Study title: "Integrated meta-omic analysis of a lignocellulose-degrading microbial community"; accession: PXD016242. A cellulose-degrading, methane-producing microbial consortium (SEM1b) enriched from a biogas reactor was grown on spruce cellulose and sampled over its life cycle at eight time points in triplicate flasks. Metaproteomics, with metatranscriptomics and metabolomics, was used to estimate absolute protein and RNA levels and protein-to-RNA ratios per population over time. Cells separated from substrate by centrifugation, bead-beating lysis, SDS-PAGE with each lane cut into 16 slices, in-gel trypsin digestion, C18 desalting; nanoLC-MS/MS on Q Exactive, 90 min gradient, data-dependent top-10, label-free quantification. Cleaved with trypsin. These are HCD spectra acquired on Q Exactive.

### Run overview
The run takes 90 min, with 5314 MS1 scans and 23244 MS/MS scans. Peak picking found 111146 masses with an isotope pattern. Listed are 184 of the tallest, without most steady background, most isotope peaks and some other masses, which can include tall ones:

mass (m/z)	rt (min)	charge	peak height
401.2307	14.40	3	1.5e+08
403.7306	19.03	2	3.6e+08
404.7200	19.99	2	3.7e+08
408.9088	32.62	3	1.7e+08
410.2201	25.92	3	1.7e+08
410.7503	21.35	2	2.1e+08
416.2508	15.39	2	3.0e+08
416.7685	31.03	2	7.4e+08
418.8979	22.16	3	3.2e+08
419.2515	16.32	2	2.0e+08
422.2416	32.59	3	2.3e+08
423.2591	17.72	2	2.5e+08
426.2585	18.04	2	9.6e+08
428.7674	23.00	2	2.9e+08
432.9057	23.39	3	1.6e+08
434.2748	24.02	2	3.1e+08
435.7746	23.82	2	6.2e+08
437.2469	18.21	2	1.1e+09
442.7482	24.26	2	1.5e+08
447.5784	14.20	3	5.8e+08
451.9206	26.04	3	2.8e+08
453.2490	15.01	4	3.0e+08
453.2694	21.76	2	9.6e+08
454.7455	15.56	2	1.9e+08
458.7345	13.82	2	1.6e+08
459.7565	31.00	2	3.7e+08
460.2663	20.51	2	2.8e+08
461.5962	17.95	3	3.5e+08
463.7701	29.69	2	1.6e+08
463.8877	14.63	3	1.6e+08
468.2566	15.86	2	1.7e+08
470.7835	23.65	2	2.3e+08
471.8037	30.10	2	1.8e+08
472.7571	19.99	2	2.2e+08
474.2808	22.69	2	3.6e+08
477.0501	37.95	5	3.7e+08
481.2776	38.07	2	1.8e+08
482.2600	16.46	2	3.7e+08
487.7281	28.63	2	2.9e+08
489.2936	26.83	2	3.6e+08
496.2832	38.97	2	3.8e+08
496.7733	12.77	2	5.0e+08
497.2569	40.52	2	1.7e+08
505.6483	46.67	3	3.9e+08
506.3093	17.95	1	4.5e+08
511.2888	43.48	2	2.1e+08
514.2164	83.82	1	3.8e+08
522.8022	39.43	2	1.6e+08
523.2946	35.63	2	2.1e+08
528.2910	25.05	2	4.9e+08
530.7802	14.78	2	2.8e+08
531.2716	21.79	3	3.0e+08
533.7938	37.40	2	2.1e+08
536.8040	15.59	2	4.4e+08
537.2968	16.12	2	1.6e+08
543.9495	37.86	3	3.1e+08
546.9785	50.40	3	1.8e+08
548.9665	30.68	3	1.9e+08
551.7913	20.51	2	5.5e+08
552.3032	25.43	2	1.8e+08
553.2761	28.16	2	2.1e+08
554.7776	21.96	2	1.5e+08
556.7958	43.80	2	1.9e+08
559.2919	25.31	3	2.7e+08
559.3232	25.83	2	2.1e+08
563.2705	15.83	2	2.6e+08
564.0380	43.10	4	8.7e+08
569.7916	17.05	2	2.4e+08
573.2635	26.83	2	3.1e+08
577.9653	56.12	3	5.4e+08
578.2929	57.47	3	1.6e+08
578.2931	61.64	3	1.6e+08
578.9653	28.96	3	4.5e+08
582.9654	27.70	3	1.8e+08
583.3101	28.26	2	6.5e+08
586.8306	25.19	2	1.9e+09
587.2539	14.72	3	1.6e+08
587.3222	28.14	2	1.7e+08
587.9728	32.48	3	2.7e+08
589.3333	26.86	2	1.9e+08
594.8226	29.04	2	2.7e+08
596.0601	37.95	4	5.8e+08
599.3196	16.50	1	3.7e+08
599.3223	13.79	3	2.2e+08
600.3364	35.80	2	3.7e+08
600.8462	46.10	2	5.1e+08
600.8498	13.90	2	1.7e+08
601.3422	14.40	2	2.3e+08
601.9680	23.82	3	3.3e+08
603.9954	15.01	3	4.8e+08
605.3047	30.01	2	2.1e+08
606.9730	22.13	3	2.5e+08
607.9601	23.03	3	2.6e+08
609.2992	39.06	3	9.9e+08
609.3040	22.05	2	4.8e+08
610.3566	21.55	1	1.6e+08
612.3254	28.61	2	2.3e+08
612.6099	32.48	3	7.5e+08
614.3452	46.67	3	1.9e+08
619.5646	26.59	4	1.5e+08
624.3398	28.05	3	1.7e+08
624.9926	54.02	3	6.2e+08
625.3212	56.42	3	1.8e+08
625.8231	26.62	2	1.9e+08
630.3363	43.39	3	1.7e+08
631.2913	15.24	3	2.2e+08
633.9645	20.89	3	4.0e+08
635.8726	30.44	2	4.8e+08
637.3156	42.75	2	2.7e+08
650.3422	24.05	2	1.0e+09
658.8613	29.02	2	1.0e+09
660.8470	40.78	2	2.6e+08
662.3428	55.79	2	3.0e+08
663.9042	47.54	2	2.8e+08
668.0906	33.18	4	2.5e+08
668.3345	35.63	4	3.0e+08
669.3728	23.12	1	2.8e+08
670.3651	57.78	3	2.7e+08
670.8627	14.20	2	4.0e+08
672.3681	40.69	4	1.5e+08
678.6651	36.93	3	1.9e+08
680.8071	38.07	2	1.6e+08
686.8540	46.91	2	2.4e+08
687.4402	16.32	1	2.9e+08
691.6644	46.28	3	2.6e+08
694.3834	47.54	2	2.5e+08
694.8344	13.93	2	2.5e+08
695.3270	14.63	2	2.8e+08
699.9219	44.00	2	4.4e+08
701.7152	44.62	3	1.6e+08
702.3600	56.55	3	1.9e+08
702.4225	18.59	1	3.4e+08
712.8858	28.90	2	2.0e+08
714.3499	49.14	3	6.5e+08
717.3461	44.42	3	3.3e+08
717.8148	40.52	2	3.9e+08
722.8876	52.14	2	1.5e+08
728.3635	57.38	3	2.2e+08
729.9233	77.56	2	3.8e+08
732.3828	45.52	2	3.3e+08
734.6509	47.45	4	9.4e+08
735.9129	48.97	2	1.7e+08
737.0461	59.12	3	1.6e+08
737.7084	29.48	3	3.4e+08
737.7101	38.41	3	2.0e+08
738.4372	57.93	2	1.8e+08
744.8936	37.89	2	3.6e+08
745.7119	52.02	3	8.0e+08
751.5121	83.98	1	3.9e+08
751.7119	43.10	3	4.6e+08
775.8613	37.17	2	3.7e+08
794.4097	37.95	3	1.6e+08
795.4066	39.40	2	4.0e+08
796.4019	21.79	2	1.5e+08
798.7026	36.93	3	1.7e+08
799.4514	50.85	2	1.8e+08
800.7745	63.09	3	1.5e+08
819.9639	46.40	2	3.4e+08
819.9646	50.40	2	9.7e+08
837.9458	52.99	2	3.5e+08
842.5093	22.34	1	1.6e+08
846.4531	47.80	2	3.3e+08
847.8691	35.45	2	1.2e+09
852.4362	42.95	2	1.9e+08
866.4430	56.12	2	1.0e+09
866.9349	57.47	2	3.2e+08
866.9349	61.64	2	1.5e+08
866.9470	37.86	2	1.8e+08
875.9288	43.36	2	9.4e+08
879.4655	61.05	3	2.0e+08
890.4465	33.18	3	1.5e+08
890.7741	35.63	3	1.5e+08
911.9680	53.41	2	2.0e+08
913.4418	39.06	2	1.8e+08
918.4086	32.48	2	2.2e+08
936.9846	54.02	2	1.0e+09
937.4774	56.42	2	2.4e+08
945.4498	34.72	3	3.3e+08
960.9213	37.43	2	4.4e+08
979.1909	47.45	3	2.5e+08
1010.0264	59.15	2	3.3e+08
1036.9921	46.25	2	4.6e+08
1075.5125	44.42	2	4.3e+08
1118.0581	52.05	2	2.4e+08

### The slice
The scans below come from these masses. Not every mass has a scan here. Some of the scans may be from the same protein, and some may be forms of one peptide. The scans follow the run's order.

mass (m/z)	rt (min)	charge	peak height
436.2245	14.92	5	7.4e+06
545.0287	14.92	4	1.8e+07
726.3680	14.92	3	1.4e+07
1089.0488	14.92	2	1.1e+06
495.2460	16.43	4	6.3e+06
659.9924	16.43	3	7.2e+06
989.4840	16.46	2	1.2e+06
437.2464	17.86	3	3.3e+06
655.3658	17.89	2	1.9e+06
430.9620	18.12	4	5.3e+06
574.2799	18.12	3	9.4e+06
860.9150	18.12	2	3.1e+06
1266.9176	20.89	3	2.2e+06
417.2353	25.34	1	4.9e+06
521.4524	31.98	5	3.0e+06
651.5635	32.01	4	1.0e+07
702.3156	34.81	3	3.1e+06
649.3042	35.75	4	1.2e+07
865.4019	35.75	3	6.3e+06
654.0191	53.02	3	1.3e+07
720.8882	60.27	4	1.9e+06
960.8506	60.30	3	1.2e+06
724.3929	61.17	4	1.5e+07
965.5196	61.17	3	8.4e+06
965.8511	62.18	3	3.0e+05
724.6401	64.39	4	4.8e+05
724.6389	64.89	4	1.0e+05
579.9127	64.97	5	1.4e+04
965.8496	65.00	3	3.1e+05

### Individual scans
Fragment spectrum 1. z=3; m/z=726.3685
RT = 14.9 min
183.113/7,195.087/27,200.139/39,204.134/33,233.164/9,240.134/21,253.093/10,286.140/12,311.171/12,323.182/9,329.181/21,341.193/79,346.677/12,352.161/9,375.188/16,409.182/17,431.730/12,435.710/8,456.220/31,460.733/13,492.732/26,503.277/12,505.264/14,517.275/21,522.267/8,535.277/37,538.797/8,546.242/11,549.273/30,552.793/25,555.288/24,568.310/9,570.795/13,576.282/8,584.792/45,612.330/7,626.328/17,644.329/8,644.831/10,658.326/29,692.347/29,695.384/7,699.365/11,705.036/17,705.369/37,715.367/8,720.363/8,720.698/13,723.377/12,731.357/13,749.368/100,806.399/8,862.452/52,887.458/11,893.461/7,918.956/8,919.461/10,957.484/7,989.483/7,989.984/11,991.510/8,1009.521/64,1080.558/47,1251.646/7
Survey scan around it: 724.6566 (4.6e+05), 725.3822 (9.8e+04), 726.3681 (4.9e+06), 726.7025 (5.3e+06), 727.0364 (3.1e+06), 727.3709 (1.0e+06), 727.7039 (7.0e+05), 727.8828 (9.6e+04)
Peptide: AKEKEHM[+15.9949]NLAFIGHVDHGK
Probability correct: 99%
Also possible: none close
Fragment annotation:
b2-17 183.113
int(GH) 195.087
b2 200.139
y2 204.134
int(DH) 253.093
b3-18 311.171
y3-18 323.182
b3 329.181
y3 341.193
y6^2+ 346.677
int(HVD) 352.161
y7^2+ 375.188
int(GHVD) 409.182
y8^2+ 431.730
b7^2+ 435.710
y4 456.220
b8^2+ 492.732
y9^2+ 505.264
b9^2+ 549.273
y5 555.288
b5-18 568.310
b10-17^2+ 576.282
b10^2+ 584.792
b11^2+ 658.326
y6 692.347
a6 695.384
precursor-64^3+ 705.036
b6-18 705.369
precursor-18^3+ 720.363
precursor-17^3+ 720.698
b6 723.377
y7-18 731.357
y7 749.368
y8 862.452
b16^2+ 918.956
b16^2+ iso1 919.461
y17-64^2+ 957.484
y17^2+ 989.483
y17^2+ iso1 989.984
y9-18 991.510
y9 1009.521
y10 1080.558
b11-64 1251.646

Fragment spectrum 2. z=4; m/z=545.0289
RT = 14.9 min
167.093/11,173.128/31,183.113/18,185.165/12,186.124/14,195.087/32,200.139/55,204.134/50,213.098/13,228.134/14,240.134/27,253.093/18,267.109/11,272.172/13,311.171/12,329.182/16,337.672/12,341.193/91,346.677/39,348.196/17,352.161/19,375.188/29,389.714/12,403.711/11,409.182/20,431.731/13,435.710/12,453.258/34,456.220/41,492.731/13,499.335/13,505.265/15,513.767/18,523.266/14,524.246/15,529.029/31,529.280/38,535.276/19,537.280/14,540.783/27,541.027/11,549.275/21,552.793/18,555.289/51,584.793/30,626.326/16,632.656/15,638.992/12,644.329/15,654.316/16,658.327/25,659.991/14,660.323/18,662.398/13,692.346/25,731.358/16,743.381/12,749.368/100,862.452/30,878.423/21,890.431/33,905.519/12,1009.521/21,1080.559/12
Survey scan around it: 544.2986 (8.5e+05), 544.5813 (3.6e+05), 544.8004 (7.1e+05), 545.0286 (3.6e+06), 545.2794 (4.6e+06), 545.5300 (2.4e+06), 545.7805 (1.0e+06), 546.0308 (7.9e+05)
The same neutral mass as scan 1, at another charge and at about the same time. The peaks in common include scan 1's y6^2+, y7, y7^2+, y8, y8^2+, y9, y9^2+ and y10.
Peptide: AKEKEHM[+15.9949]NLAFIGHVDHGK
Probability correct: 99%
Also possible: none close
Fragment annotation:
int(GH-28) 167.093
b2-17 183.113
y2-18 186.124
int(GH) 195.087
b2 200.139
y2 204.134
int(NL) 228.134
int(DH) 253.093
int(EH) 267.109
b3-18 311.171
b3 329.182
y6-18^2+ 337.672
y3 341.193
y6^2+ 346.677
int(HVD) 352.161
y7^2+ 375.188
int(GHVD) 409.182
y8^2+ 431.731
b7^2+ 435.710
y4 456.220
b8^2+ 492.731
y9^2+ 505.265
int(EKEH) 524.246
precursor-64^4+ 529.029
precursor-64^4+ iso1 529.280
y5-18 537.280
y10^2+ 540.783
b9^2+ 549.275
y5 555.289
b10^2+ 584.793
b11^2+ 658.327
y17^3+ 659.991
y17^3+ iso1 660.323
y6 692.346
y7-18 731.358
b13^2+ 743.381
y7 749.368
y8 862.452
y9 1009.521
y10 1080.559

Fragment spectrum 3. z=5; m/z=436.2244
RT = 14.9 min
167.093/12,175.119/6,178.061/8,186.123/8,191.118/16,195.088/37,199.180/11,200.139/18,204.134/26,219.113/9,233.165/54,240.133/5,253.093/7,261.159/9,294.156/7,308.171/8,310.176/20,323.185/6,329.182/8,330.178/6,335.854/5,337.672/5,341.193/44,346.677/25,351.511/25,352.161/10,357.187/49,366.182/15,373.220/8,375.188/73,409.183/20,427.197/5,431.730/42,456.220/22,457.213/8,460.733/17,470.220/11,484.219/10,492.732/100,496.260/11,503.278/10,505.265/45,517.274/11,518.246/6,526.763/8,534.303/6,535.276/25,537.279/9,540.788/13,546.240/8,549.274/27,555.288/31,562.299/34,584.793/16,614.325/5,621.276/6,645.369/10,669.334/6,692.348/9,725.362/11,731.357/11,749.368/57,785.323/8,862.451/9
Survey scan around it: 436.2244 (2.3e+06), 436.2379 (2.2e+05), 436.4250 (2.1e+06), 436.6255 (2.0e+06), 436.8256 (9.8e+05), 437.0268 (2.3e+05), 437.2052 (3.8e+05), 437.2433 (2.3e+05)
The same neutral mass as scan 2, at another charge and at about the same time. The peaks in common include that scan's y6, y6^2+, y7, y7^2+, y8, y8^2+, y9^2+ and y10^2+.
Peptide: AKEKEHM[+15.9949]NLAFIGHVDHGK
Probability correct: 99%
Also possible: none close
Fragment annotation:
int(GH-28) 167.093
y2-18 186.123
int(AF-28) 191.118
int(GH) 195.088
b2 200.139
y2 204.134
int(AF) 219.113
int(FI-28) 233.165
int(DH) 253.093
int(FI) 261.159
int(GHV) 294.156
int(IGH) 308.171
y3-18 323.185
b3 329.182
y6-18^2+ 337.672
y3 341.193
y6^2+ 346.677
int(HVD) 352.161
y7-18^2+ 366.182
y7^2+ 375.188
int(GHVD) 409.183
b7-17^2+ 427.197
y8^2+ 431.730
y4 456.220
b8-17^2+ 484.219
b8^2+ 492.732
y9-18^2+ 496.260
y9^2+ 505.265
y5-18 537.279
y10^2+ 540.788
b9^2+ 549.274
y5 555.288
b10^2+ 584.793
y6 692.348
y7-18 731.357
y7 749.368
y8 862.451

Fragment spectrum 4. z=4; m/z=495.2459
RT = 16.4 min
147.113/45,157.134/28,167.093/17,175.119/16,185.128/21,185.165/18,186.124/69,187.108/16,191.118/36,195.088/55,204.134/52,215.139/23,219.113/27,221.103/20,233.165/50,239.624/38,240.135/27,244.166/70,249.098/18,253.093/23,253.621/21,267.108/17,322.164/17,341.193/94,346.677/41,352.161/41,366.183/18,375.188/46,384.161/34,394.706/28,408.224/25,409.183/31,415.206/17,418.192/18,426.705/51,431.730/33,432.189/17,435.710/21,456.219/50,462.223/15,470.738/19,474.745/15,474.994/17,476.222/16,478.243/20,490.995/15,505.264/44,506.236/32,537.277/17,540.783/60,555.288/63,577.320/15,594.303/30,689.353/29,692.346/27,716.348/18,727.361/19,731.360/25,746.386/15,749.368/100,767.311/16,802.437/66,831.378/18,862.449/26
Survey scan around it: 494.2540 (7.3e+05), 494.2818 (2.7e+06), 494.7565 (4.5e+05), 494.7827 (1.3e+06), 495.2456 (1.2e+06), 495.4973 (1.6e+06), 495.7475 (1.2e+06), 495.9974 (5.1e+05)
Compared with scan 1, the neutral mass is about 199.13 Da lighter. Recurring here: scan 1's y5, y6, y6^2+, y7, y7^2+, y8, y8^2+ and y9^2+.
Peptide: EKEHM[+15.9949]NLAFIGHVDHGK
Probability correct: 99%
Also possible: none close
Fragment annotation:
y1 147.113
int(LA-28) 157.134
int(GH-28) 167.093
int(LA) 185.128
y2-18 186.124
y2-17 187.108
int(AF-28) 191.118
int(GH) 195.088
y2 204.134
int(AF) 219.113
b2-18 240.135
int(EH-18) 249.098
int(DH) 253.093
b4-18^2+ 253.621
int(EH) 267.108
y3 341.193
y6^2+ 346.677
int(HVD) 352.161
y7-18^2+ 366.183
y7^2+ 375.188
b6-18^2+ 384.161
int(GHVD) 409.183
y8^2+ 431.730
y4 456.219
b8-18^2+ 476.222
y9^2+ 505.264
b4-18 506.236
y5-18 537.277
y10^2+ 540.783
y5 555.288
y6 692.346
y7-18 731.360
y7 749.368
b6-18 767.311
y8 862.449

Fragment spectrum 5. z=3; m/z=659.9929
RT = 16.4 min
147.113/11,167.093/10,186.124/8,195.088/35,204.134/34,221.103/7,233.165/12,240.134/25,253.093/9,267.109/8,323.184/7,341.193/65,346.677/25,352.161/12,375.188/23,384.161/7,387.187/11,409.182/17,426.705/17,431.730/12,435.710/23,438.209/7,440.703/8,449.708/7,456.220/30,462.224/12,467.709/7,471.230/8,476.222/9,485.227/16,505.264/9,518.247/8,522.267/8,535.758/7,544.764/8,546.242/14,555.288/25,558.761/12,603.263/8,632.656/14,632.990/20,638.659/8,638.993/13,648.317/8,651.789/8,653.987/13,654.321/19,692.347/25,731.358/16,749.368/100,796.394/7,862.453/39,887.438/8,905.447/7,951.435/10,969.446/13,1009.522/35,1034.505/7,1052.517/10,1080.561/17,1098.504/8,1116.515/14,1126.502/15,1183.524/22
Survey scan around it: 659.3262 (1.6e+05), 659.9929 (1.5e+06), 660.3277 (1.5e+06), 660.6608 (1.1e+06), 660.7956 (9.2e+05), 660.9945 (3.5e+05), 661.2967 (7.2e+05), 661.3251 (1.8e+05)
Same neutral mass as scan 4, in a different charge state and at about the same time. Shared peaks include scan 4's y5, y6, y6^2+, y7, y7^2+, y8, y8^2+ and y9^2+.
Peptide: EKEHM[+15.9949]NLAFIGHVDHGK
Probability correct: 99%
Also possible: none close
Fragment annotation:
y1 147.113
int(GH-28) 167.093
y2-18 186.124
int(GH) 195.088
y2 204.134
b2-18 240.134
int(DH) 253.093
int(EH) 267.109
y3-18 323.184
y3 341.193
y6^2+ 346.677
int(HVD) 352.161
y7^2+ 375.188
b6-18^2+ 384.161
b3 387.187
int(GHVD) 409.182
y8^2+ 431.730
y4-18 438.209
b7-18^2+ 440.703
b7^2+ 449.708
y4 456.220
b8-18^2+ 476.222
b8^2+ 485.227
y9^2+ 505.264
y5 555.288
b9^2+ 558.761
precursor-64^3+ 638.659
precursor-64^3+ iso1 638.993
precursor-18^3+ 653.987
precursor-17^3+ 654.321
y6 692.347
y7-18 731.358
y7 749.368
y14^2+ 796.394
y8 862.453
b8-64 905.447
b8-18 951.435
b8 969.446
y9 1009.522
b9-64 1052.517
y10 1080.561
b9-18 1098.504
b9 1116.515

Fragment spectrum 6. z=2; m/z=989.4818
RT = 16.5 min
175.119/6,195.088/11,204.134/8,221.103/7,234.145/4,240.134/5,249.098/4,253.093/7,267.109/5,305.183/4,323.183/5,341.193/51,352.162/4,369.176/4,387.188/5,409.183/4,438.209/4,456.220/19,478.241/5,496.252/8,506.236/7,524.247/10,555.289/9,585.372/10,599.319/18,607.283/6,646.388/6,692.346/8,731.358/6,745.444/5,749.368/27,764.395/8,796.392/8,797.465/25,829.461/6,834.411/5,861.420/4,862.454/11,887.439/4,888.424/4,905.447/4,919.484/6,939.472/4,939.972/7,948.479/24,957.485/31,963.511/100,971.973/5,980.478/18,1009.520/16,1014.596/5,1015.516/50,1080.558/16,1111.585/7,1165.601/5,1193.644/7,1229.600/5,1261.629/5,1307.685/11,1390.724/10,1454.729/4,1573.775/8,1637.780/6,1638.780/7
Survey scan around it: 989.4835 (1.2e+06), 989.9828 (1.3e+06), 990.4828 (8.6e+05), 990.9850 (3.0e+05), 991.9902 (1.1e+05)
Same neutral mass as scan 4, at another charge and at about the same time. Shared peaks include scan 4's y2, y3, y4, y5, y6, y7 and y8.
Peptide: EKEHM[+15.9949]NLAFIGHVDHGK
Probability correct: 99%
Also possible: none close
Fragment annotation:
y2 204.134
b2-18 240.134
y3-18 323.183
y3 341.193
int(HVD) 352.162
b3-18 369.176
b3 387.188
int(GHVD) 409.183
y4-18 438.209
y4 456.220
a4 496.252
b4-18 506.236
b4 524.247
y5 555.289
b5-64 607.283
y6 692.346
y7-18 731.358
y7 749.368
y14-64^2+ 764.395
y14^2+ 796.392
b7-64 834.411
y8 862.454
b8-64 905.447
precursor-64^2+ 957.485
precursor-18^2+ 980.478
y9 1009.520
y10 1080.558
b10-64 1165.601
y11 1193.644
b10 1229.600
y12 1307.685
y13-64 1390.724
y13 1454.729
y14-18 1573.775
b14 1637.780
b14 iso1 1638.780

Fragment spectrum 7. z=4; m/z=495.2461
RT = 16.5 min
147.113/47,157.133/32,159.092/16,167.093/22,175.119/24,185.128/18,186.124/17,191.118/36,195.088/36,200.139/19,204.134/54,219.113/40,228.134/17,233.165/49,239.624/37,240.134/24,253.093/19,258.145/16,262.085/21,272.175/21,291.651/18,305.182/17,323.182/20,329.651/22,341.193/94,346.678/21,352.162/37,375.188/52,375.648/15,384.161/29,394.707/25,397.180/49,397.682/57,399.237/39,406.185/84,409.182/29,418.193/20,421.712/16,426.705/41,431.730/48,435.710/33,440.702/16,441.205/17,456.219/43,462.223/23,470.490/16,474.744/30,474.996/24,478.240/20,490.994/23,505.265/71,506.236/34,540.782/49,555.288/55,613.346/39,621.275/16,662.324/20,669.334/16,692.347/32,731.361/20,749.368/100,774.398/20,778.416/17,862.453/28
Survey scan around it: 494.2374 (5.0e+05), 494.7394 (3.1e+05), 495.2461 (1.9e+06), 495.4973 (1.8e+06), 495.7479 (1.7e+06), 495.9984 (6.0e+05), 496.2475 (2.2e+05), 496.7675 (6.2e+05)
Same precursor as scan 4 and at about the same time. Shared peaks include scan 4's y6, y6^2+, y7, y7^2+, y8, y8^2+, y9^2+ and y10^2+.
Peptide: EKEHM[+15.9949]NLAFIGHVDHGK
Probability correct: 99%
Also possible: none close
Fragment annotation:
y1 147.113
int(LA-28) 157.133
int(GH-28) 167.093
int(LA) 185.128
y2-18 186.124
int(AF-28) 191.118
int(GH) 195.088
int(NL-28) 200.139
y2 204.134
int(AF) 219.113
int(NL) 228.134
b2-18 240.134
int(DH) 253.093
b2 258.145
int(M[+15.9949]N) 262.085
y3-18 323.182
y3 341.193
y6^2+ 346.678
int(HVD) 352.162
y7^2+ 375.188
b6-18^2+ 384.161
int(GHVD) 409.182
y8^2+ 431.730
b7-18^2+ 440.702
b7-18^2+ iso1 441.205
y4 456.219
precursor-17^4+ 490.994
y9^2+ 505.265
b4-18 506.236
y10^2+ 540.782
y5 555.288
y6 692.347
y7-18 731.361
y7 749.368
y8 862.453

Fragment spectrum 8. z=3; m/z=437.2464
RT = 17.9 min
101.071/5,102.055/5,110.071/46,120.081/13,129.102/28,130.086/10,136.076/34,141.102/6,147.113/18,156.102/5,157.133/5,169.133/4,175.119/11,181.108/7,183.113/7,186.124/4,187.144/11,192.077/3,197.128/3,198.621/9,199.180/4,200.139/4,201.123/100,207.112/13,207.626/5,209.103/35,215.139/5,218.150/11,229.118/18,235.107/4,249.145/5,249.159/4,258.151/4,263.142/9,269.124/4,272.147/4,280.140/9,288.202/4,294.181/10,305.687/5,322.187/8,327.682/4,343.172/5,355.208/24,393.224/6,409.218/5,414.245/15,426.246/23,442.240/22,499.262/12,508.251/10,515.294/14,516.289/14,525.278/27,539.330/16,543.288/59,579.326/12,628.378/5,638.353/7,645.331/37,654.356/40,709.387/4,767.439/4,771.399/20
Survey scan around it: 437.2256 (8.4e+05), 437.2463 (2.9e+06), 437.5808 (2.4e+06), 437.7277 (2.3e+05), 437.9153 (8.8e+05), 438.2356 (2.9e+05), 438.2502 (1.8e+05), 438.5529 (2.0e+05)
Peptide: ERGVTIDLAHAK
Probability correct: 99%
Also possible: none close
Fragment annotation:
a1 102.055
Imm-H 110.071
y1-18 129.102
y1-17 130.086
y1 147.113
int(AH-28) 181.108
int(TI-28) 187.144
int(TI-18) 197.128
y2-18 200.139
y2-17 201.123
int(AH) 209.103
int(TI) 215.139
y2 218.150
int(ID) 229.118
b5-18^2+ 263.142
b2-17 269.124
b5^2+ 272.147
int(AHA) 280.140
int(LAH) 322.187
y6^2+ 327.682
b3 343.172
y3 355.208
int(LAHA) 393.224
y4-17 409.218
a4 414.245
y4 426.246
b4 442.240
a5 515.294
b5-18 525.278
y5 539.330
b5 543.288
y6 654.356
y7 767.439
b7 771.399

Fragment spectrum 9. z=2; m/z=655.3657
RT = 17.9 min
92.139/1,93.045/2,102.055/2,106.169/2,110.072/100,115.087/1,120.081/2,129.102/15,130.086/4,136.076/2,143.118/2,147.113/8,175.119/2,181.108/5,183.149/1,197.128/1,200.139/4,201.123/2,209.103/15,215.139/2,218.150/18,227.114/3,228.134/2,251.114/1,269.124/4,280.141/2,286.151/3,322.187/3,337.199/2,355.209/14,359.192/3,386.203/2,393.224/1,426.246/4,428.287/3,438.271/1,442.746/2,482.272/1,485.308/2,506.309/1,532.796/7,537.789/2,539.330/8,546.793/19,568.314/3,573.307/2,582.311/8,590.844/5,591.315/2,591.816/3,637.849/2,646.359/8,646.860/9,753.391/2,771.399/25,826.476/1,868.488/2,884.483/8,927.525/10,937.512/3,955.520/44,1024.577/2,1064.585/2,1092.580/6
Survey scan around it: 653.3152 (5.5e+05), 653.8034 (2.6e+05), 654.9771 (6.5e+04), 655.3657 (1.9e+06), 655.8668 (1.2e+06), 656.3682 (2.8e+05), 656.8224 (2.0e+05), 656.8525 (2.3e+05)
The same neutral mass as scan 8, in a different charge state and at about the same time. The peaks in common include scan 8's b7, y1, y2, y3, y4 and y5.
Peptide: ERGVTIDLAHAK
Probability correct: 99%
Also possible: none close
Fragment annotation:
a1 102.055
Imm-H 110.072
y1-18 129.102
y1-17 130.086
y1 147.113
int(AH-28) 181.108
int(TI-18) 197.128
y2-18 200.139
y2-17 201.123
int(AH) 209.103
int(TI) 215.139
y2 218.150
b2-17 269.124
int(AHA) 280.141
b2 286.151
int(LAH) 322.187
y3-18 337.199
y3 355.209
b7^2+ 386.203
int(LAHA) 393.224
y4 426.246
b8^2+ 442.746
b10-18^2+ 537.789
y5 539.330
b10^2+ 546.793
b11-18^2+ 573.307
b11^2+ 582.311
y11^2+ 590.844
precursor-18^2+ 646.359
precursor-18^2+ iso1 646.860
b7-18 753.391
b7 771.399
y8 868.488
b8 884.483
a9 927.525
b9-18 937.512
b9 955.520
y10 1024.577
a10 1064.585
b10 1092.580

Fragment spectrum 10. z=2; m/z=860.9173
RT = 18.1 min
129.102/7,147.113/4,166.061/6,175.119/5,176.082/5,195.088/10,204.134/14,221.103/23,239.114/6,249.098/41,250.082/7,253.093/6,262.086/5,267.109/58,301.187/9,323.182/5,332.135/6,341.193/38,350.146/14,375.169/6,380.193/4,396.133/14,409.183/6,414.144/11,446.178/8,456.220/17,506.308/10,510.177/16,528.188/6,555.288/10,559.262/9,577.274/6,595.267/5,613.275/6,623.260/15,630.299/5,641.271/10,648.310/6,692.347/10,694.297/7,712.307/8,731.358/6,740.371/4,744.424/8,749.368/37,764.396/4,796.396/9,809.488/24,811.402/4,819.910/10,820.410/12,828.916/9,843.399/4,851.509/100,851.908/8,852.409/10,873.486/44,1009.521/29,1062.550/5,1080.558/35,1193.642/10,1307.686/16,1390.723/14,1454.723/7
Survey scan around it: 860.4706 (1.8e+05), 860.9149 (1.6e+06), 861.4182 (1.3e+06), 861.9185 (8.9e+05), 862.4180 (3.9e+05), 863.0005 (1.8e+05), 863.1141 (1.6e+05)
Against scan 6, this peptide measures about 257.13 Da lighter. The peaks in common include scan 6's y6, y7, y9, y10, y11, y12, y13 and y14^2+.
Peptide: EHM[+15.9949]NLAFIGHVDHGK
Probability correct: 99%
Also possible: none close
Fragment annotation:
y1-18 129.102
y1 147.113
int(GH) 195.088
y2 204.134
a2 239.114
b2-18 249.098
int(DH) 253.093
int(M[+15.9949]N) 262.086
b2 267.109
y3-18 323.182
y3 341.193
b3-64 350.146
int(M[+15.9949]NL) 375.169
b3-18 396.133
int(GHVD) 409.183
b3 414.144
y4 456.220
b4-18 510.177
b4 528.188
y5 555.288
b5-64 577.274
a5 613.275
b5-18 623.260
b5 641.271
b6-64 648.310
y6 692.347
b6-18 694.297
b6 712.307
y7-18 731.358
y7 749.368
y14-64^2+ 764.396
y14^2+ 796.396
precursor-64^2+ 828.916
precursor-18^2+ 851.908
precursor-17^2+ 852.409
y9 1009.521
y10-18 1062.550
y10 1080.558
y11 1193.642
y12 1307.686
y13-64 1390.723
y13 1454.723

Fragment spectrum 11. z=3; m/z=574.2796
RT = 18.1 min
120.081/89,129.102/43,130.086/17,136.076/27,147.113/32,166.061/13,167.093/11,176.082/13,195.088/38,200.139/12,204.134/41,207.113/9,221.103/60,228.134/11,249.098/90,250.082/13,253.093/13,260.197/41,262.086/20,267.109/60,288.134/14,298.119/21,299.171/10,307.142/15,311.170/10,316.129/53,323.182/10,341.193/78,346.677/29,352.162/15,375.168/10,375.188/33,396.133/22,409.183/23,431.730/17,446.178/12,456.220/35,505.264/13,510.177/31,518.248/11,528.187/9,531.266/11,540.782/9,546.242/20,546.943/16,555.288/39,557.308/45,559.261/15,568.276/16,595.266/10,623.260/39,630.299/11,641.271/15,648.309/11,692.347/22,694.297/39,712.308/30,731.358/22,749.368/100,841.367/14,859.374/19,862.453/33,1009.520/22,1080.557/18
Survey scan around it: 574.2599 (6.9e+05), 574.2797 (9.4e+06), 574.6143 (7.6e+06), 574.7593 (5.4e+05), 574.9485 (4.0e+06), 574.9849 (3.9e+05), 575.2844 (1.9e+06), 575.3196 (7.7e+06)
Same neutral mass as scan 10, in a different charge state and at about the same time. Shared peaks include scan 10's y2, y3, y4, y5, y6, y7, y9 and y10.
Peptide: EHM[+15.9949]NLAFIGHVDHGK
Probability correct: 99%
Also possible: none close
Fragment annotation:
Imm-F 120.081
y1-18 129.102
y1-17 130.086
y1 147.113
int(GH-28) 167.093
int(GH) 195.088
int(NL-28) 200.139
y2 204.134
int(NL) 228.134
b2-18 249.098
int(DH) 253.093
int(M[+15.9949]N) 262.086
b2 267.109
int(NLA) 299.171
y3-18 323.182
y3 341.193
y6^2+ 346.677
int(HVD) 352.162
int(M[+15.9949]NL) 375.168
y7^2+ 375.188
b3-18 396.133
int(GHVD) 409.183
y8^2+ 431.730
y4 456.220
y9^2+ 505.264
b4-18 510.177
b4 528.187
y14^3+ 531.266
y10^2+ 540.782
y5 555.288
precursor-18^3+ 568.276
b5-18 623.260
b5 641.271
b6-64 648.309
y6 692.347
b6-18 694.297
b6 712.308
y7-18 731.358
y7 749.368
b7-18 841.367
b7 859.374
y8 862.453
y9 1009.520
y10 1080.557

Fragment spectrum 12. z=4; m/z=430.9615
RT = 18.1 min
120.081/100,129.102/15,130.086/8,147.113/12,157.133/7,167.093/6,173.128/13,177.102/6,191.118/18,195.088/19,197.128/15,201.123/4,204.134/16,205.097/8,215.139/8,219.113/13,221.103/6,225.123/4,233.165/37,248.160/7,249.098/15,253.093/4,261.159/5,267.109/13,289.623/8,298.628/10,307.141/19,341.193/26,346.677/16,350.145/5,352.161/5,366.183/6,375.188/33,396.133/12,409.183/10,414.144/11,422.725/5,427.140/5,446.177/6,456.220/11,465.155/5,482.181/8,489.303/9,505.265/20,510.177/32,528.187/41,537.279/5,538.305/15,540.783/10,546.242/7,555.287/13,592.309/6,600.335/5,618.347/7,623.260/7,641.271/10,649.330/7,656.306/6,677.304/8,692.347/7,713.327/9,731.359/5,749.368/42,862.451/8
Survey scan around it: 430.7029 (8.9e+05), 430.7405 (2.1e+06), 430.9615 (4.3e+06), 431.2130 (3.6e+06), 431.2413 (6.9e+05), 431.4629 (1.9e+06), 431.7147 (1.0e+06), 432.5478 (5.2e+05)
The same neutral mass as scan 11, in a different charge state and at about the same time. Recurring here: that scan's y5, y6, y6^2+, y7, y7^2+, y8, y9^2+ and y10^2+.
Peptide: EHM[+15.9949]NLAFIGHVDHGK
Probability correct: 99%
Also possible: none close
Fragment annotation:
Imm-F 120.081
y1-18 129.102
y1-17 130.086
y1 147.113
int(GH-28) 167.093
int(AF-28) 191.118
int(GH) 195.088
y2 204.134
int(AF) 219.113
int(FI-28) 233.165
b2-18 249.098
int(DH) 253.093
int(FI) 261.159
b2 267.109
y3 341.193
y6^2+ 346.677
b3-64 350.145
int(HVD) 352.161
y7-18^2+ 366.183
y7^2+ 375.188
b3-18 396.133
int(GHVD) 409.183
b3 414.144
y8-18^2+ 422.725
y4 456.220
y9^2+ 505.265
b4-18 510.177
b4 528.187
y5-18 537.279
y10^2+ 540.783
y5 555.287
b5-18 623.260
b5 641.271
y6 692.347
y7-18 731.359
y7 749.368
y8 862.451

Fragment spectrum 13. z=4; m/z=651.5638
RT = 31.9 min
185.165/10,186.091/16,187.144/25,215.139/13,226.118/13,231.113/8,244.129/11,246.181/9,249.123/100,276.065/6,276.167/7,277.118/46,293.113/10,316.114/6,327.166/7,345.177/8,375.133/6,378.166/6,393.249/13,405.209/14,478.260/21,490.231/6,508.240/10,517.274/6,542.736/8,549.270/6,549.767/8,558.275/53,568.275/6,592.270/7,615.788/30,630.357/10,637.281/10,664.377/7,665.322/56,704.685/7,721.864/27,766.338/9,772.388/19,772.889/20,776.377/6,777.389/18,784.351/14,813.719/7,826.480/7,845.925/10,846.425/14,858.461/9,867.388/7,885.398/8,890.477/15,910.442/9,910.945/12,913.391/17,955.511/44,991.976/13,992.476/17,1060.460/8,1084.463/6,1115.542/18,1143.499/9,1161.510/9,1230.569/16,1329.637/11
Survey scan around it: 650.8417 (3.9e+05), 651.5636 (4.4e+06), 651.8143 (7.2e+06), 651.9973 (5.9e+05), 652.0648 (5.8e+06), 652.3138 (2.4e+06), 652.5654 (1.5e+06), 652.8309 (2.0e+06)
Peptide: FETDKYEFTIVDC[+57.0215]PGHRDFVK
Probability correct: 99%
Also possible: none close
Fragment annotation:
int(TI-28) 187.144
int(TI) 215.139
int(DK) 244.129
y2 246.181
a2 249.123
int(DC[+57.0215]) 276.065
b2 277.118
int(YE) 293.113
int(TDK-18) 327.166
int(TDK) 345.177
int(VDC[+57.0215]) 375.133
b3 378.166
y3 393.249
y8^2+ 478.260
int(TDKY) 508.240
y9-18^2+ 549.270
y9-17^2+ 549.767
y9^2+ 558.275
int(KYEF) 568.275
y10^2+ 615.788
y5 664.377
y11^2+ 665.322
y12^2+ 721.864
b6-18 766.338
y13^2+ 772.388
y13^2+ iso1 772.889
y19^3+ 776.377
b6 784.351
y14^2+ 845.925
y14^2+ iso1 846.425
y7 858.461
a7 885.398
y15^2+ 910.442
y15^2+ iso1 910.945
b7 913.391
y8 955.511
y16^2+ 991.976
y16^2+ iso1 992.476
b8 1060.460
y9 1115.542
b9-18 1143.499
b9 1161.510
y10 1230.569
y11 1329.637

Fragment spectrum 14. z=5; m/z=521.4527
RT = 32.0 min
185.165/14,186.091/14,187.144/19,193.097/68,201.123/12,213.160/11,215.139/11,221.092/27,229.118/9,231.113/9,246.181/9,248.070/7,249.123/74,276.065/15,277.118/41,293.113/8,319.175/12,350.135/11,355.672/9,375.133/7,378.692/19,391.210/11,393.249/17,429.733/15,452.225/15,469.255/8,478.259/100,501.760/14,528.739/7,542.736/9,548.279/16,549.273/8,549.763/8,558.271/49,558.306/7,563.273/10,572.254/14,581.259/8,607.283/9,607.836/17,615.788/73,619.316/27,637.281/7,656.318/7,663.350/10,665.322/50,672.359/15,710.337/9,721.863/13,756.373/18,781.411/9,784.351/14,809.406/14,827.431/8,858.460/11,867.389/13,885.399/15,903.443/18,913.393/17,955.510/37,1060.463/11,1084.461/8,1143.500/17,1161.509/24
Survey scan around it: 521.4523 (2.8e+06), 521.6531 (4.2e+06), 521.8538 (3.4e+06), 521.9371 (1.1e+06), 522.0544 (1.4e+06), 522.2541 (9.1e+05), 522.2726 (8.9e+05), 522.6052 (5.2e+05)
The same neutral mass as scan 13, at another charge and at about the same time. Shared peaks include scan 13's y3, y7, y8, y8^2+, y9^2+, y10^2+, y11^2+ and y12^2+.
Peptide: FETDKYEFTIVDC[+57.0215]PGHRDFVK
Probability correct: 99%
Also possible: none close
Fragment annotation:
int(IV-28) 185.165
int(TI-28) 187.144
int(IV) 213.160
int(TI) 215.139
y2 246.181
int(DC[+57.0215]-28) 248.070
a2 249.123
int(DC[+57.0215]) 276.065
b2 277.118
int(YE) 293.113
y8^3+ 319.175
int(VDC[+57.0215]) 375.133
y3 393.249
y7^2+ 429.733
y8-18^2+ 469.255
y8^2+ 478.259
y9-18^2+ 549.273
y9-17^2+ 549.763
y9^2+ 558.271
int(PGHRD) 563.273
b9-18^2+ 572.254
b9^2+ 581.259
y10^2+ 615.788
y11-18^2+ 656.318
y11^2+ 665.322
int(PGHRDF) 710.337
y12^2+ 721.863
b6 784.351
y7 858.460
a7 885.399
b7 913.393
y8 955.510
b8 1060.463
b9-18 1143.500
b9 1161.509

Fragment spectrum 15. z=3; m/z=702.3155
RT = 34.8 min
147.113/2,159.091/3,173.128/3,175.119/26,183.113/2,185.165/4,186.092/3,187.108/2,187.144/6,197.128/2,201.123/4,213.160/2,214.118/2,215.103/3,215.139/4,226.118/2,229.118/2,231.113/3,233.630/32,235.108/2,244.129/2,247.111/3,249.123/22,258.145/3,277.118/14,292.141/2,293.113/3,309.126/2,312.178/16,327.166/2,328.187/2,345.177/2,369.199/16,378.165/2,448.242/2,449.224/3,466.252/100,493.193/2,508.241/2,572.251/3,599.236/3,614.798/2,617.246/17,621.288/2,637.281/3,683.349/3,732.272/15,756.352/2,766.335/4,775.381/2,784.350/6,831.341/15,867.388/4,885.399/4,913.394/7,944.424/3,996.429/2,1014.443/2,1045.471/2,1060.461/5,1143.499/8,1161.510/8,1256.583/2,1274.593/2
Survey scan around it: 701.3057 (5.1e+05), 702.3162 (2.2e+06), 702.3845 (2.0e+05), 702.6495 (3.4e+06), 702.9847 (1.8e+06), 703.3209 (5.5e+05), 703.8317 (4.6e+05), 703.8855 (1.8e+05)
Compared with scan 13, the neutral mass is about 498.30 Da lighter. Shared peaks include that scan's b2, b3, b6, b7, b8 and b9. Shifted by that mass, divided by the ion's charge: scan 13's y9 to 617.246 (y5 here), y9^2+ to 309.126 (y5^2+ here), y10 to 732.272 (y6 here), y11 to 831.341 (y7 here).
Peptide: FETDKYEFTIVDC[+47.9847]PGHR
Probability correct: 90%
Also possible: none close
Fragment annotation:
y1 175.119
int(IV-28) 185.165
int(VD-28) 187.108
int(TI-28) 187.144
int(TI-18) 197.128
int(IV) 213.160
int(VD) 215.103
int(TI) 215.139
y4^2+ 233.630
int(DK) 244.129
a2 249.123
b2 277.118
int(PGH) 292.141
int(YE) 293.113
y5^2+ 309.126
y2 312.178
int(TDK-18) 327.166
int(IVD) 328.187
int(TDK) 345.177
y3 369.199
b3 378.165
y4-18 448.242
y4-17 449.224
y4 466.252
b4 493.193
int(TDKY) 508.241
b9-18^2+ 572.251
y5 617.246
b5 621.288
y6 732.272
a6 756.352
b6-18 766.335
b6 784.350
y7 831.341
a7 885.399
b7 913.394
y8 944.424
y9 1045.471
b8 1060.461
b9-18 1143.499
b9 1161.510
b10-18 1256.583
b10 1274.593

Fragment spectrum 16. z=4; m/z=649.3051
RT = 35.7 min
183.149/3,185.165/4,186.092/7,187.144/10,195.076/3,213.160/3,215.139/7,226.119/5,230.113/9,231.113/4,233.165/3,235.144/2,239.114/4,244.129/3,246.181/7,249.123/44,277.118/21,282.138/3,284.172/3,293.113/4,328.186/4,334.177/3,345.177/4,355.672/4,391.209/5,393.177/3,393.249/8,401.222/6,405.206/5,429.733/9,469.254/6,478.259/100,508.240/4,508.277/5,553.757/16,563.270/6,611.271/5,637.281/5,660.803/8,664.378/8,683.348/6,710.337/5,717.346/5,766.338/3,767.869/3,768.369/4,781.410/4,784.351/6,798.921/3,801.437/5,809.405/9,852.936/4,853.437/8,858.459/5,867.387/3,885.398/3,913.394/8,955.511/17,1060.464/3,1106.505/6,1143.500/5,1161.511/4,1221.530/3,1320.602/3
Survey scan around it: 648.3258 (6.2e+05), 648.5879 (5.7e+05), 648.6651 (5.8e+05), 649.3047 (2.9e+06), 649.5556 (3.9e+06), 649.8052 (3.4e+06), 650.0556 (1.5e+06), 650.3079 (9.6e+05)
Relative to scan 13, the neutral mass is about 9.03 Da lighter. Shared peaks include that scan's b8, b9, y2, y3, y5, y7, y8 and y8^2+. Shifted by that mass, divided by the ion's charge: that scan's y9 to 1106.505, y9^2+ to 553.757, y10 to 1221.530, y10^2+ to 611.271, y11 to 1320.602.
Peptide: FETDKYEFTIVDC[+47.9847]PGHRDFVK
Probability correct: 90%
Also possible: none close
Fragment annotation:
int(IV-28) 185.165
int(TI-28) 187.144
int(IV) 213.160
int(TI) 215.139
int(DK) 244.129
y2 246.181
a2 249.123
b2 277.118
int(YE) 293.113
int(IVD) 328.186
int(TDK) 345.177
y3 393.249
y6^2+ 401.222
y7^2+ 429.733
y8-18^2+ 469.254
y8^2+ 478.259
int(TDKY) 508.240
y4 508.277
y9^2+ 553.757
int(PGHRD) 563.270
y10^2+ 611.271
y11^2+ 660.803
y5 664.378
int(PGHRDF) 710.337
y12^2+ 717.346
b6-18 766.338
y13^2+ 767.869
y13^2+ iso1 768.369
b6 784.351
y6 801.437
y7 858.459
a7 885.398
b7 913.394
y8 955.511
b8 1060.464
y9 1106.505
b9-18 1143.500
b9 1161.511
y10 1221.530
y11 1320.602

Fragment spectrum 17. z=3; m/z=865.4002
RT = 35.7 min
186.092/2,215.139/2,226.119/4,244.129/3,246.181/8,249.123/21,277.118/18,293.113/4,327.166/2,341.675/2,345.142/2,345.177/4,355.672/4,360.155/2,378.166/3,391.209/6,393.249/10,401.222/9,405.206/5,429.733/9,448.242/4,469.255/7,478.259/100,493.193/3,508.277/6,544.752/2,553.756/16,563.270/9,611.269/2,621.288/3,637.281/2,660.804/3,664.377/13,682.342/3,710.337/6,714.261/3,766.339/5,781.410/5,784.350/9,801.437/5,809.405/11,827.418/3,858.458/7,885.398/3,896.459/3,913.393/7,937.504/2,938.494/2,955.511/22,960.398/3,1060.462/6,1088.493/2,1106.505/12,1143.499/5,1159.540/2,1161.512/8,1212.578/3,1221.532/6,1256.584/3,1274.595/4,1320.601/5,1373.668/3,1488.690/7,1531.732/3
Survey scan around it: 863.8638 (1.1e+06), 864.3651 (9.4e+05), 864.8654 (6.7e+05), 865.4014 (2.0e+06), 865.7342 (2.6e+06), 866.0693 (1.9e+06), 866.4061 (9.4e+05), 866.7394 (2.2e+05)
Same neutral mass as scan 16, in a different charge state and at about the same time. The peaks in common include that scan's y8, y8^2+, y9, y9^2+, y10, y10^2+, y11 and y11^2+.
Peptide: FETDKYEFTIVDC[+47.9847]PGHRDFVK
Probability correct: 90%
Also possible: none close
Fragment annotation:
int(TI) 215.139
int(DK) 244.129
y2 246.181
a2 249.123
b2 277.118
int(YE) 293.113
int(TDK-18) 327.166
int(TDK) 345.177
b3-18 360.155
b3 378.166
y3 393.249
y6^2+ 401.222
y7^2+ 429.733
int(PGHR) 448.242
y8-18^2+ 469.255
y8^2+ 478.259
b4 493.193
y4 508.277
y9-18^2+ 544.752
y9^2+ 553.756
int(PGHRD) 563.270
y10^2+ 611.269
b5 621.288
y11^2+ 660.804
y5 664.377
int(PGHRDF) 710.337
b6-18 766.339
b6 784.350
y6 801.437
y7 858.458
a7 885.398
b7 913.393
y8-18 937.504
y8 955.511
b8 1060.462
y9-18 1088.493
y9 1106.505
b9-18 1143.499
y19^2+ 1159.540
b9 1161.512
y10 1221.532
b10-18 1256.584
b10 1274.595
y11 1320.601
b11 1373.668
b12 1488.690

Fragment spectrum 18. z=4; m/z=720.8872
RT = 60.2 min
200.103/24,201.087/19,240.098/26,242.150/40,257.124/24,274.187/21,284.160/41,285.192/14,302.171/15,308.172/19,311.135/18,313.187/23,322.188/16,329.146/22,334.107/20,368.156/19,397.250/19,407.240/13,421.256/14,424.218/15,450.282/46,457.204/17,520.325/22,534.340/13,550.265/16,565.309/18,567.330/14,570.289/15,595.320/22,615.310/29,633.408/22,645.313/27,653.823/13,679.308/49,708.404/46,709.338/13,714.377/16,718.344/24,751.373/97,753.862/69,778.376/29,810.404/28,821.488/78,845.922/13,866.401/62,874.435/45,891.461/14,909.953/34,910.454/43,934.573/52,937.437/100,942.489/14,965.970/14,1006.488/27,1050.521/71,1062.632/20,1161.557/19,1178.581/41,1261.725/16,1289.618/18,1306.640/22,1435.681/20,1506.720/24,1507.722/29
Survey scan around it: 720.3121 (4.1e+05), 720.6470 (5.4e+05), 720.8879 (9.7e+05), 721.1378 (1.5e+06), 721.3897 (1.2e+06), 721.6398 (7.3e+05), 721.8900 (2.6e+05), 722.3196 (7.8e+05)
Peptide: STLVGHLLLQAGAIAEQQLADGEDKFR
Probability correct: 99%
Also possible: none close
Fragment annotation:
int(QA) 200.103
int(AE) 201.087
int(LQ) 242.150
int(QQ) 257.124
b3-18 284.160
b3 302.171
int(GHL) 308.172
int(AEQ-18) 311.135
int(LQA) 313.187
y2 322.188
int(AEQ) 329.146
int(LVGH) 407.240
int(GHLL) 421.256
y3 450.282
int(AEQQ) 457.204
y4 565.309
b6 595.320
y11-17^2+ 645.313
y11^2+ 653.823
b7 708.404
y12-18^2+ 709.338
y12^2+ 718.344
y6 751.373
y13^2+ 753.862
y14^2+ 810.404
b8 821.488
y15^2+ 845.922
y7 866.401
y16^2+ 874.435
y17^2+ 909.953
y17^2+ iso1 910.454
b9 934.573
y8 937.437
y9 1050.521
b10 1062.632
y10-17 1161.557
y10 1178.581
b13 1261.725
y11-17 1289.618
y11 1306.640
y12 1435.681
y13 1506.720
y13 iso1 1507.722

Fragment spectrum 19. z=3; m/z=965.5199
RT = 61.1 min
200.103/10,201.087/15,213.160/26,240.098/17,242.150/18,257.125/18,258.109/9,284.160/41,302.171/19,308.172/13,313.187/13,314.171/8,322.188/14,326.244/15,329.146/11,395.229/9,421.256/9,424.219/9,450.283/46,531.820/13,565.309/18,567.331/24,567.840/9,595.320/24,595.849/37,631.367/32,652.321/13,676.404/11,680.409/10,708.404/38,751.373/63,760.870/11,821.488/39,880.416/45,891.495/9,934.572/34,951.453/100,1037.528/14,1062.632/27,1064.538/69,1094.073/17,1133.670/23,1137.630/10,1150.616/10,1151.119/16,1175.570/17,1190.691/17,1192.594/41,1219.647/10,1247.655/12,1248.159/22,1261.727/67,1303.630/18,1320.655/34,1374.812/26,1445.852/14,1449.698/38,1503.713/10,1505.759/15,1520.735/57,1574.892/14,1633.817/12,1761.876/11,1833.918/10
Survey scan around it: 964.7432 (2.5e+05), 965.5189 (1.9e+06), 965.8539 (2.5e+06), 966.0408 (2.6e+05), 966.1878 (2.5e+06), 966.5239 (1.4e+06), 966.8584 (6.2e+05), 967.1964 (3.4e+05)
Peptide: STLVGHLLLQAGAIAEQQLAEGEDKFR
Probability correct: 99%
Also possible: none close
Fragment annotation:
int(QA) 200.103
int(AE) 201.087
int(LV) 213.160
int(EQ-18) 240.098
int(LQ) 242.150
int(QQ) 257.125
int(EQ) 258.109
b3-18 284.160
b3 302.171
int(GHL) 308.172
int(LQA) 313.187
int(IAE) 314.171
y2 322.188
int(AEQ) 329.146
int(GHLL) 421.256
y3 450.283
b10^2+ 531.820
y4 565.309
b6 595.320
b12^2+ 595.849
b13^2+ 631.367
y11-17^2+ 652.321
a7 680.409
b7 708.404
y6 751.373
y13^2+ 760.870
b8 821.488
y7 880.416
b9 934.572
y8 951.453
y19^2+ 1037.528
b10 1062.632
y9 1064.538
y20^2+ 1094.073
b11 1133.670
y21^2+ 1150.616
y21^2+ iso1 1151.119
y10-17 1175.570
b12 1190.691
y10 1192.594
y23^2+ 1247.655
y23^2+ iso1 1248.159
b13 1261.727
y11-17 1303.630
y11 1320.655
b14 1374.812
b15 1445.852
y12 1449.698
y13-17 1503.713
y13 1520.735
b16 1574.892
y14 1633.817
y16 1761.876

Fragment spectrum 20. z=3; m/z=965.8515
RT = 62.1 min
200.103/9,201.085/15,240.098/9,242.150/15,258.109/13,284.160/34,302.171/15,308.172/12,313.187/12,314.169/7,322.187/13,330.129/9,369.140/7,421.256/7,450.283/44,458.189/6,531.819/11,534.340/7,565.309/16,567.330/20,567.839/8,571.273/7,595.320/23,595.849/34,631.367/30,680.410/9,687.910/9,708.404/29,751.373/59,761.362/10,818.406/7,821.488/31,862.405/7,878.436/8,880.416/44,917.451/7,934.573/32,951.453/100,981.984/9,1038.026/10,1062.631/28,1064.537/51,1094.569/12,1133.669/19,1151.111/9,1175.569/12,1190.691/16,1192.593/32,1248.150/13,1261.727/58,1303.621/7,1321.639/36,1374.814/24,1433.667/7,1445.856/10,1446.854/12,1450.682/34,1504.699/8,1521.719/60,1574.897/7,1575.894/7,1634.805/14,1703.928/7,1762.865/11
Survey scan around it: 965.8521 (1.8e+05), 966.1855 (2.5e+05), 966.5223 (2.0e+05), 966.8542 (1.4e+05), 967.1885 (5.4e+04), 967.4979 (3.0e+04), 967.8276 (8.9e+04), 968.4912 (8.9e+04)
Relative to scan 19, this peptide measures about 0.99 Da heavier. Recurring here: scan 19's y2, y3, y4, y6, y7, y8, y9 and y10. Moved by the same mass, divided by the ion's charge: that scan's y11 to 1321.639, y12 to 1450.682, y13 to 1521.719, y13^2+ to 761.362, y14 to 1634.805.
Peptide: STLVGHLLLQAGAIAEQ[+0.9840]QLAEGEDKFR
Probability correct: 98%
Also possible: none close
Fragment annotation:
int(QA) 200.103
int(AE) 201.085
int(LQ) 242.150
int(Q[+0.9840]Q) 258.109
b3-18 284.160
b3 302.171
int(GHL) 308.172
int(LQA) 313.187
int(IAE) 314.169
y2 322.187
int(AEQ[+0.9840]) 330.129
int(GHLL) 421.256
y3 450.283
int(AEQ[+0.9840]Q) 458.189
b10^2+ 531.819
y4 565.309
b6 595.320
b12^2+ 595.849
b13^2+ 631.367
a7 680.410
b14^2+ 687.910
b7 708.404
y6 751.373
y13^2+ 761.362
b8 821.488
y7-18 862.405
y7 880.416
y17^2+ 917.451
b9 934.573
y8 951.453
y19^2+ 1038.026
b10 1062.631
y9 1064.537
y20^2+ 1094.569
b11 1133.669
y21^2+ 1151.111
y10-17 1175.569
b12 1190.691
y10 1192.593
y23^2+ 1248.150
b13 1261.727
y11-18 1303.621
y11 1321.639
b14 1374.814
y12-17 1433.667
b15 1445.856
b15 iso1 1446.854
y12 1450.682
y13-17 1504.699
y13 1521.719
b16 1574.897
b16 iso1 1575.894
y14 1634.805
b17 1703.928
y16 1762.865

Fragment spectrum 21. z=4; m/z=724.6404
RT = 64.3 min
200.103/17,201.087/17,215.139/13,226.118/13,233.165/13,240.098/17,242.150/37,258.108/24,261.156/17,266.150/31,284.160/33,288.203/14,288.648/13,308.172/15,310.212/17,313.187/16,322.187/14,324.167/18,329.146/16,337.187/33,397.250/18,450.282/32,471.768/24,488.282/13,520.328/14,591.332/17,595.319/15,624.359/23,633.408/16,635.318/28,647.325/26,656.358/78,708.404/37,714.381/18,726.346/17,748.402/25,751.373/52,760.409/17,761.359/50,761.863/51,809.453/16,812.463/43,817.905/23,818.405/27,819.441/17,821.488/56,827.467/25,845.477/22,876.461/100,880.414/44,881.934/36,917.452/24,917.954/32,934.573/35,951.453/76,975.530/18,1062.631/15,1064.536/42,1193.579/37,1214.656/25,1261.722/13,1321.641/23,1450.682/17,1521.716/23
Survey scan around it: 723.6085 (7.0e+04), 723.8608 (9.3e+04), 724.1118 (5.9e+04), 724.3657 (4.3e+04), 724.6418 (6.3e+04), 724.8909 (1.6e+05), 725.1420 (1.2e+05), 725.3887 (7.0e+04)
Same neutral mass as scan 20, at another charge, but 2 min later. A modification may sit on another residue here, which would move the fragments between the two sites. Recurring here: that scan's y7, y8, y9, y11, y12, y13, y13^2+ and y17^2+.
Peptide: STLVGHLLLQAGAIAEQQ[+0.9840]LAEGEDKFR
Probability correct: 90%
Also possible: STLVGHLLLQAGAIAEQ[+0.9840]QLAEGEDKFR (5%)
The doubt is over which residue is modified.
Fragment annotation for the leading candidate:
int(AGA) 200.103
int(AEG-18) 240.098
int(GAI) 242.150
int(AEG) 258.108
b3-18 284.160
int(GHL) 308.172
int(LQA) 313.187
y2 322.187
int(AEQ) 329.146
y3 450.282
b6 595.319
b7 708.404
y6 751.373
y13^2+ 761.359
y13^2+ iso1 761.863
y14^2+ 817.905
y14^2+ iso1 818.405
b8 821.488
y7 880.414
y16^2+ 881.934
y17^2+ 917.452
y17^2+ iso1 917.954
b9 934.573
y8 951.453
b10 1062.631
y9 1064.536
y10 1193.579
b13 1261.722
y11 1321.641
y12 1450.682
y13 1521.716

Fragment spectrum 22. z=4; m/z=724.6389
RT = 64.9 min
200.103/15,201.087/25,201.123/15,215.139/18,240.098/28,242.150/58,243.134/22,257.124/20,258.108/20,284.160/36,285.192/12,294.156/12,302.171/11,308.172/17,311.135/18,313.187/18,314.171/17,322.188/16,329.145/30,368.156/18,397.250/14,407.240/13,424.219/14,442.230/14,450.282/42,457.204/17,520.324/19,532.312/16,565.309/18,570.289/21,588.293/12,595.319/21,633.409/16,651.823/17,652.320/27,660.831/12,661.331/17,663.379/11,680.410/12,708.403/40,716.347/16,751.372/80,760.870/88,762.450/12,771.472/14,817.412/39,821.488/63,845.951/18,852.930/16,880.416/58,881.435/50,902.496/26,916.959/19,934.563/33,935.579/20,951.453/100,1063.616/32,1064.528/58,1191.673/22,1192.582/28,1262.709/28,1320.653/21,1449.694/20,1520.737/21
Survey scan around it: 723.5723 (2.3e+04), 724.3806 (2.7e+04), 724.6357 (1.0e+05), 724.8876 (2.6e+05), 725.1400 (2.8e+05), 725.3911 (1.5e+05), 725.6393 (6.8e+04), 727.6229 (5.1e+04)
The same precursor as scan 21. A modification may sit on another residue here, which would move the fragments between the two sites. The peaks in common include that scan's b8, b9, y2, y3, y6, y7, y8 and y9.
Peptide: STLVGHLLLQ[+0.9840]AGAIAEQQLAEGEDKFR
Probability correct: 99%
Also possible: none close
Fragment annotation:
int(AGA) 200.103
int(Q[+0.9840]A) 201.087
int(TL) 215.139
int(EQ-18) 240.098
int(QL) 242.150
int(LQ[+0.9840]) 243.134
int(QQ) 257.124
int(EQ) 258.108
b3-18 284.160
int(VGH) 294.156
b3 302.171
int(GHL) 308.172
int(AEQ-18) 311.135
int(QLA) 313.187
int(LQ[+0.9840]A) 314.171
y2 322.188
int(AEQ) 329.145
int(LVGH) 407.240
int(IAEQ) 442.230
y3 450.282
int(AEQQ) 457.204
b10^2+ 532.312
y4 565.309
y10-17^2+ 588.293
b6 595.319
y11-18^2+ 651.823
y11-17^2+ 652.320
y11^2+ 660.831
y11^2+ iso1 661.331
a7 680.410
b7 708.403
y12-18^2+ 716.347
y6 751.372
y13^2+ 760.870
y14^2+ 817.412
b8 821.488
y15^2+ 852.930
y7 880.416
y16^2+ 881.435
y17^2+ 916.959
b9 934.563
y8 951.453
b10 1063.616
y9 1064.528
b12 1191.673
b13 1262.709
y11 1320.653
y12 1449.694
y13 1520.737

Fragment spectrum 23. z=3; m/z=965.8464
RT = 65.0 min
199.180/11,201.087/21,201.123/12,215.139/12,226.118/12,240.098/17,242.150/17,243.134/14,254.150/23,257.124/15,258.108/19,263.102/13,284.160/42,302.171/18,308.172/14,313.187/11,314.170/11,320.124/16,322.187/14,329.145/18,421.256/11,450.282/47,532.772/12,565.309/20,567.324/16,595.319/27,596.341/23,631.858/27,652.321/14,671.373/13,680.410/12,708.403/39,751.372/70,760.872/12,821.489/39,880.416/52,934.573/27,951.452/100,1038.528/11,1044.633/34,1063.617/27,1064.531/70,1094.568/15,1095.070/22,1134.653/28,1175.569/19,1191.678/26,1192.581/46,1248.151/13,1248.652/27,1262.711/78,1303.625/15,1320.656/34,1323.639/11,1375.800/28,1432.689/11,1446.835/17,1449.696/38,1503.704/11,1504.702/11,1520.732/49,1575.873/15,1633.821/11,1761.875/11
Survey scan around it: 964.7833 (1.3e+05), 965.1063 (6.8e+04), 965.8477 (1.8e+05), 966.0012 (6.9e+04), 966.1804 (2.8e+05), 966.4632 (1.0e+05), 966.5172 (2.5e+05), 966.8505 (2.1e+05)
Same neutral mass as scan 22, in a different charge state and at about the same time. Shared peaks include that scan's y6, y7, y8, y9, y11, y12, y13 and y13^2+.
Peptide: STLVGHLLLQ[+0.9840]AGAIAEQQLAEGEDKFR
Probability correct: 98%
Also possible: none close
Fragment annotation:
int(Q[+0.9840]A) 201.087
int(TL) 215.139
int(EQ-18) 240.098
int(QL) 242.150
int(LQ[+0.9840]) 243.134
int(QQ) 257.124
int(EQ) 258.108
b3-18 284.160
b3 302.171
int(GHL) 308.172
int(QLA) 313.187
int(LQ[+0.9840]A) 314.170
y2 322.187
int(AEQ) 329.145
int(GHLL) 421.256
y3 450.282
y9^2+ 532.772
y4 565.309
a6 567.324
b6 595.319
b12^2+ 596.341
b13^2+ 631.858
y11-17^2+ 652.321
a7 680.410
b7 708.403
y6 751.372
y13^2+ 760.872
b8 821.489
y7 880.416
b9 934.573
y8 951.452
b10 1063.617
y9 1064.531
y20^2+ 1094.568
y20^2+ iso1 1095.070
b11 1134.653
y10-17 1175.569
b12 1191.678
y23^2+ 1248.151
y23^2+ iso1 1248.652
b13 1262.711
y11-17 1303.625
y11 1320.656
b14 1375.800
b15 1446.835
y12 1449.696
y13-17 1503.704
y13-17 iso1 1504.702
y13 1520.732
b16 1575.873
y14 1633.821
y16 1761.875

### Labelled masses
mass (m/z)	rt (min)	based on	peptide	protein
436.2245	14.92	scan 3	AKEKEHM[+15.9949]NLAFIGHVDHGK	tuf
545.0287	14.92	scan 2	AKEKEHM[+15.9949]NLAFIGHVDHGK	tuf
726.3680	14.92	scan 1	AKEKEHM[+15.9949]NLAFIGHVDHGK	tuf
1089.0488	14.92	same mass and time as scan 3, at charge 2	AKEKEHM[+15.9949]NLAFIGHVDHGK	tuf
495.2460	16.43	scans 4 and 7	EKEHM[+15.9949]NLAFIGHVDHGK	tuf
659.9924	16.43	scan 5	EKEHM[+15.9949]NLAFIGHVDHGK	tuf
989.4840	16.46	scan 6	EKEHM[+15.9949]NLAFIGHVDHGK	tuf
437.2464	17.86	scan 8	ERGVTIDLAHAK	tuf
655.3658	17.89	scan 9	ERGVTIDLAHAK	tuf
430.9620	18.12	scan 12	EHM[+15.9949]NLAFIGHVDHGK	tuf
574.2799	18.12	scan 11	EHM[+15.9949]NLAFIGHVDHGK	tuf
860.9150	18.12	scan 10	EHM[+15.9949]NLAFIGHVDHGK	tuf
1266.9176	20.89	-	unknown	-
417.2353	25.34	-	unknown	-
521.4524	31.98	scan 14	FETDKYEFTIVDC[+57.0215]PGHRDFVK	tuf
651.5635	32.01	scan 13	FETDKYEFTIVDC[+57.0215]PGHRDFVK	tuf
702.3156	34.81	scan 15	FETDKYEFTIVDC[+47.9847]PGHR	tuf
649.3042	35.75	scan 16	FETDKYEFTIVDC[+47.9847]PGHRDFVK	tuf
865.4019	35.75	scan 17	FETDKYEFTIVDC[+47.9847]PGHRDFVK	tuf
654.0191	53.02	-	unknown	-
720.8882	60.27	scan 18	STLVGHLLLQAGAIAEQQLADGEDKFR	a variant or close relative of tuf
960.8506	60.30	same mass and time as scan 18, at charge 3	STLVGHLLLQAGAIAEQQLADGEDKFR	a variant or close relative of tuf
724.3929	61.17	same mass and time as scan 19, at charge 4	STLVGHLLLQAGAIAEQQLAEGEDKFR	tuf
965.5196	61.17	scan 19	STLVGHLLLQAGAIAEQQLAEGEDKFR	tuf
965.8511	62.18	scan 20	STLVGHLLLQAGAIAEQ[+0.9840]QLAEGEDKFR	tuf
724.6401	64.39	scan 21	STLVGHLLLQAGAIAEQQ[+0.9840]LAEGEDKFR (site uncertain)	tuf
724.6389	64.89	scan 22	STLVGHLLLQ[+0.9840]AGAIAEQQLAEGEDKFR	tuf
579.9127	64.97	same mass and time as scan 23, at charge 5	STLVGHLLLQ[+0.9840]AGAIAEQQLAEGEDKFR	tuf
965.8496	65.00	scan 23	STLVGHLLLQ[+0.9840]AGAIAEQQLAEGEDKFR	tuf

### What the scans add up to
- Scans 1, 2, 3, 4, 5, 6, 7, 8, 9, 10, 11, 12, 13, 14, 15, 16, 17, 18, 19, 20, 21, 22 and 23: 8 peptides of Elongation factor 1-alpha (tuf, O27132, Methanothermobacter thermautotrophicus) or of its close relatives.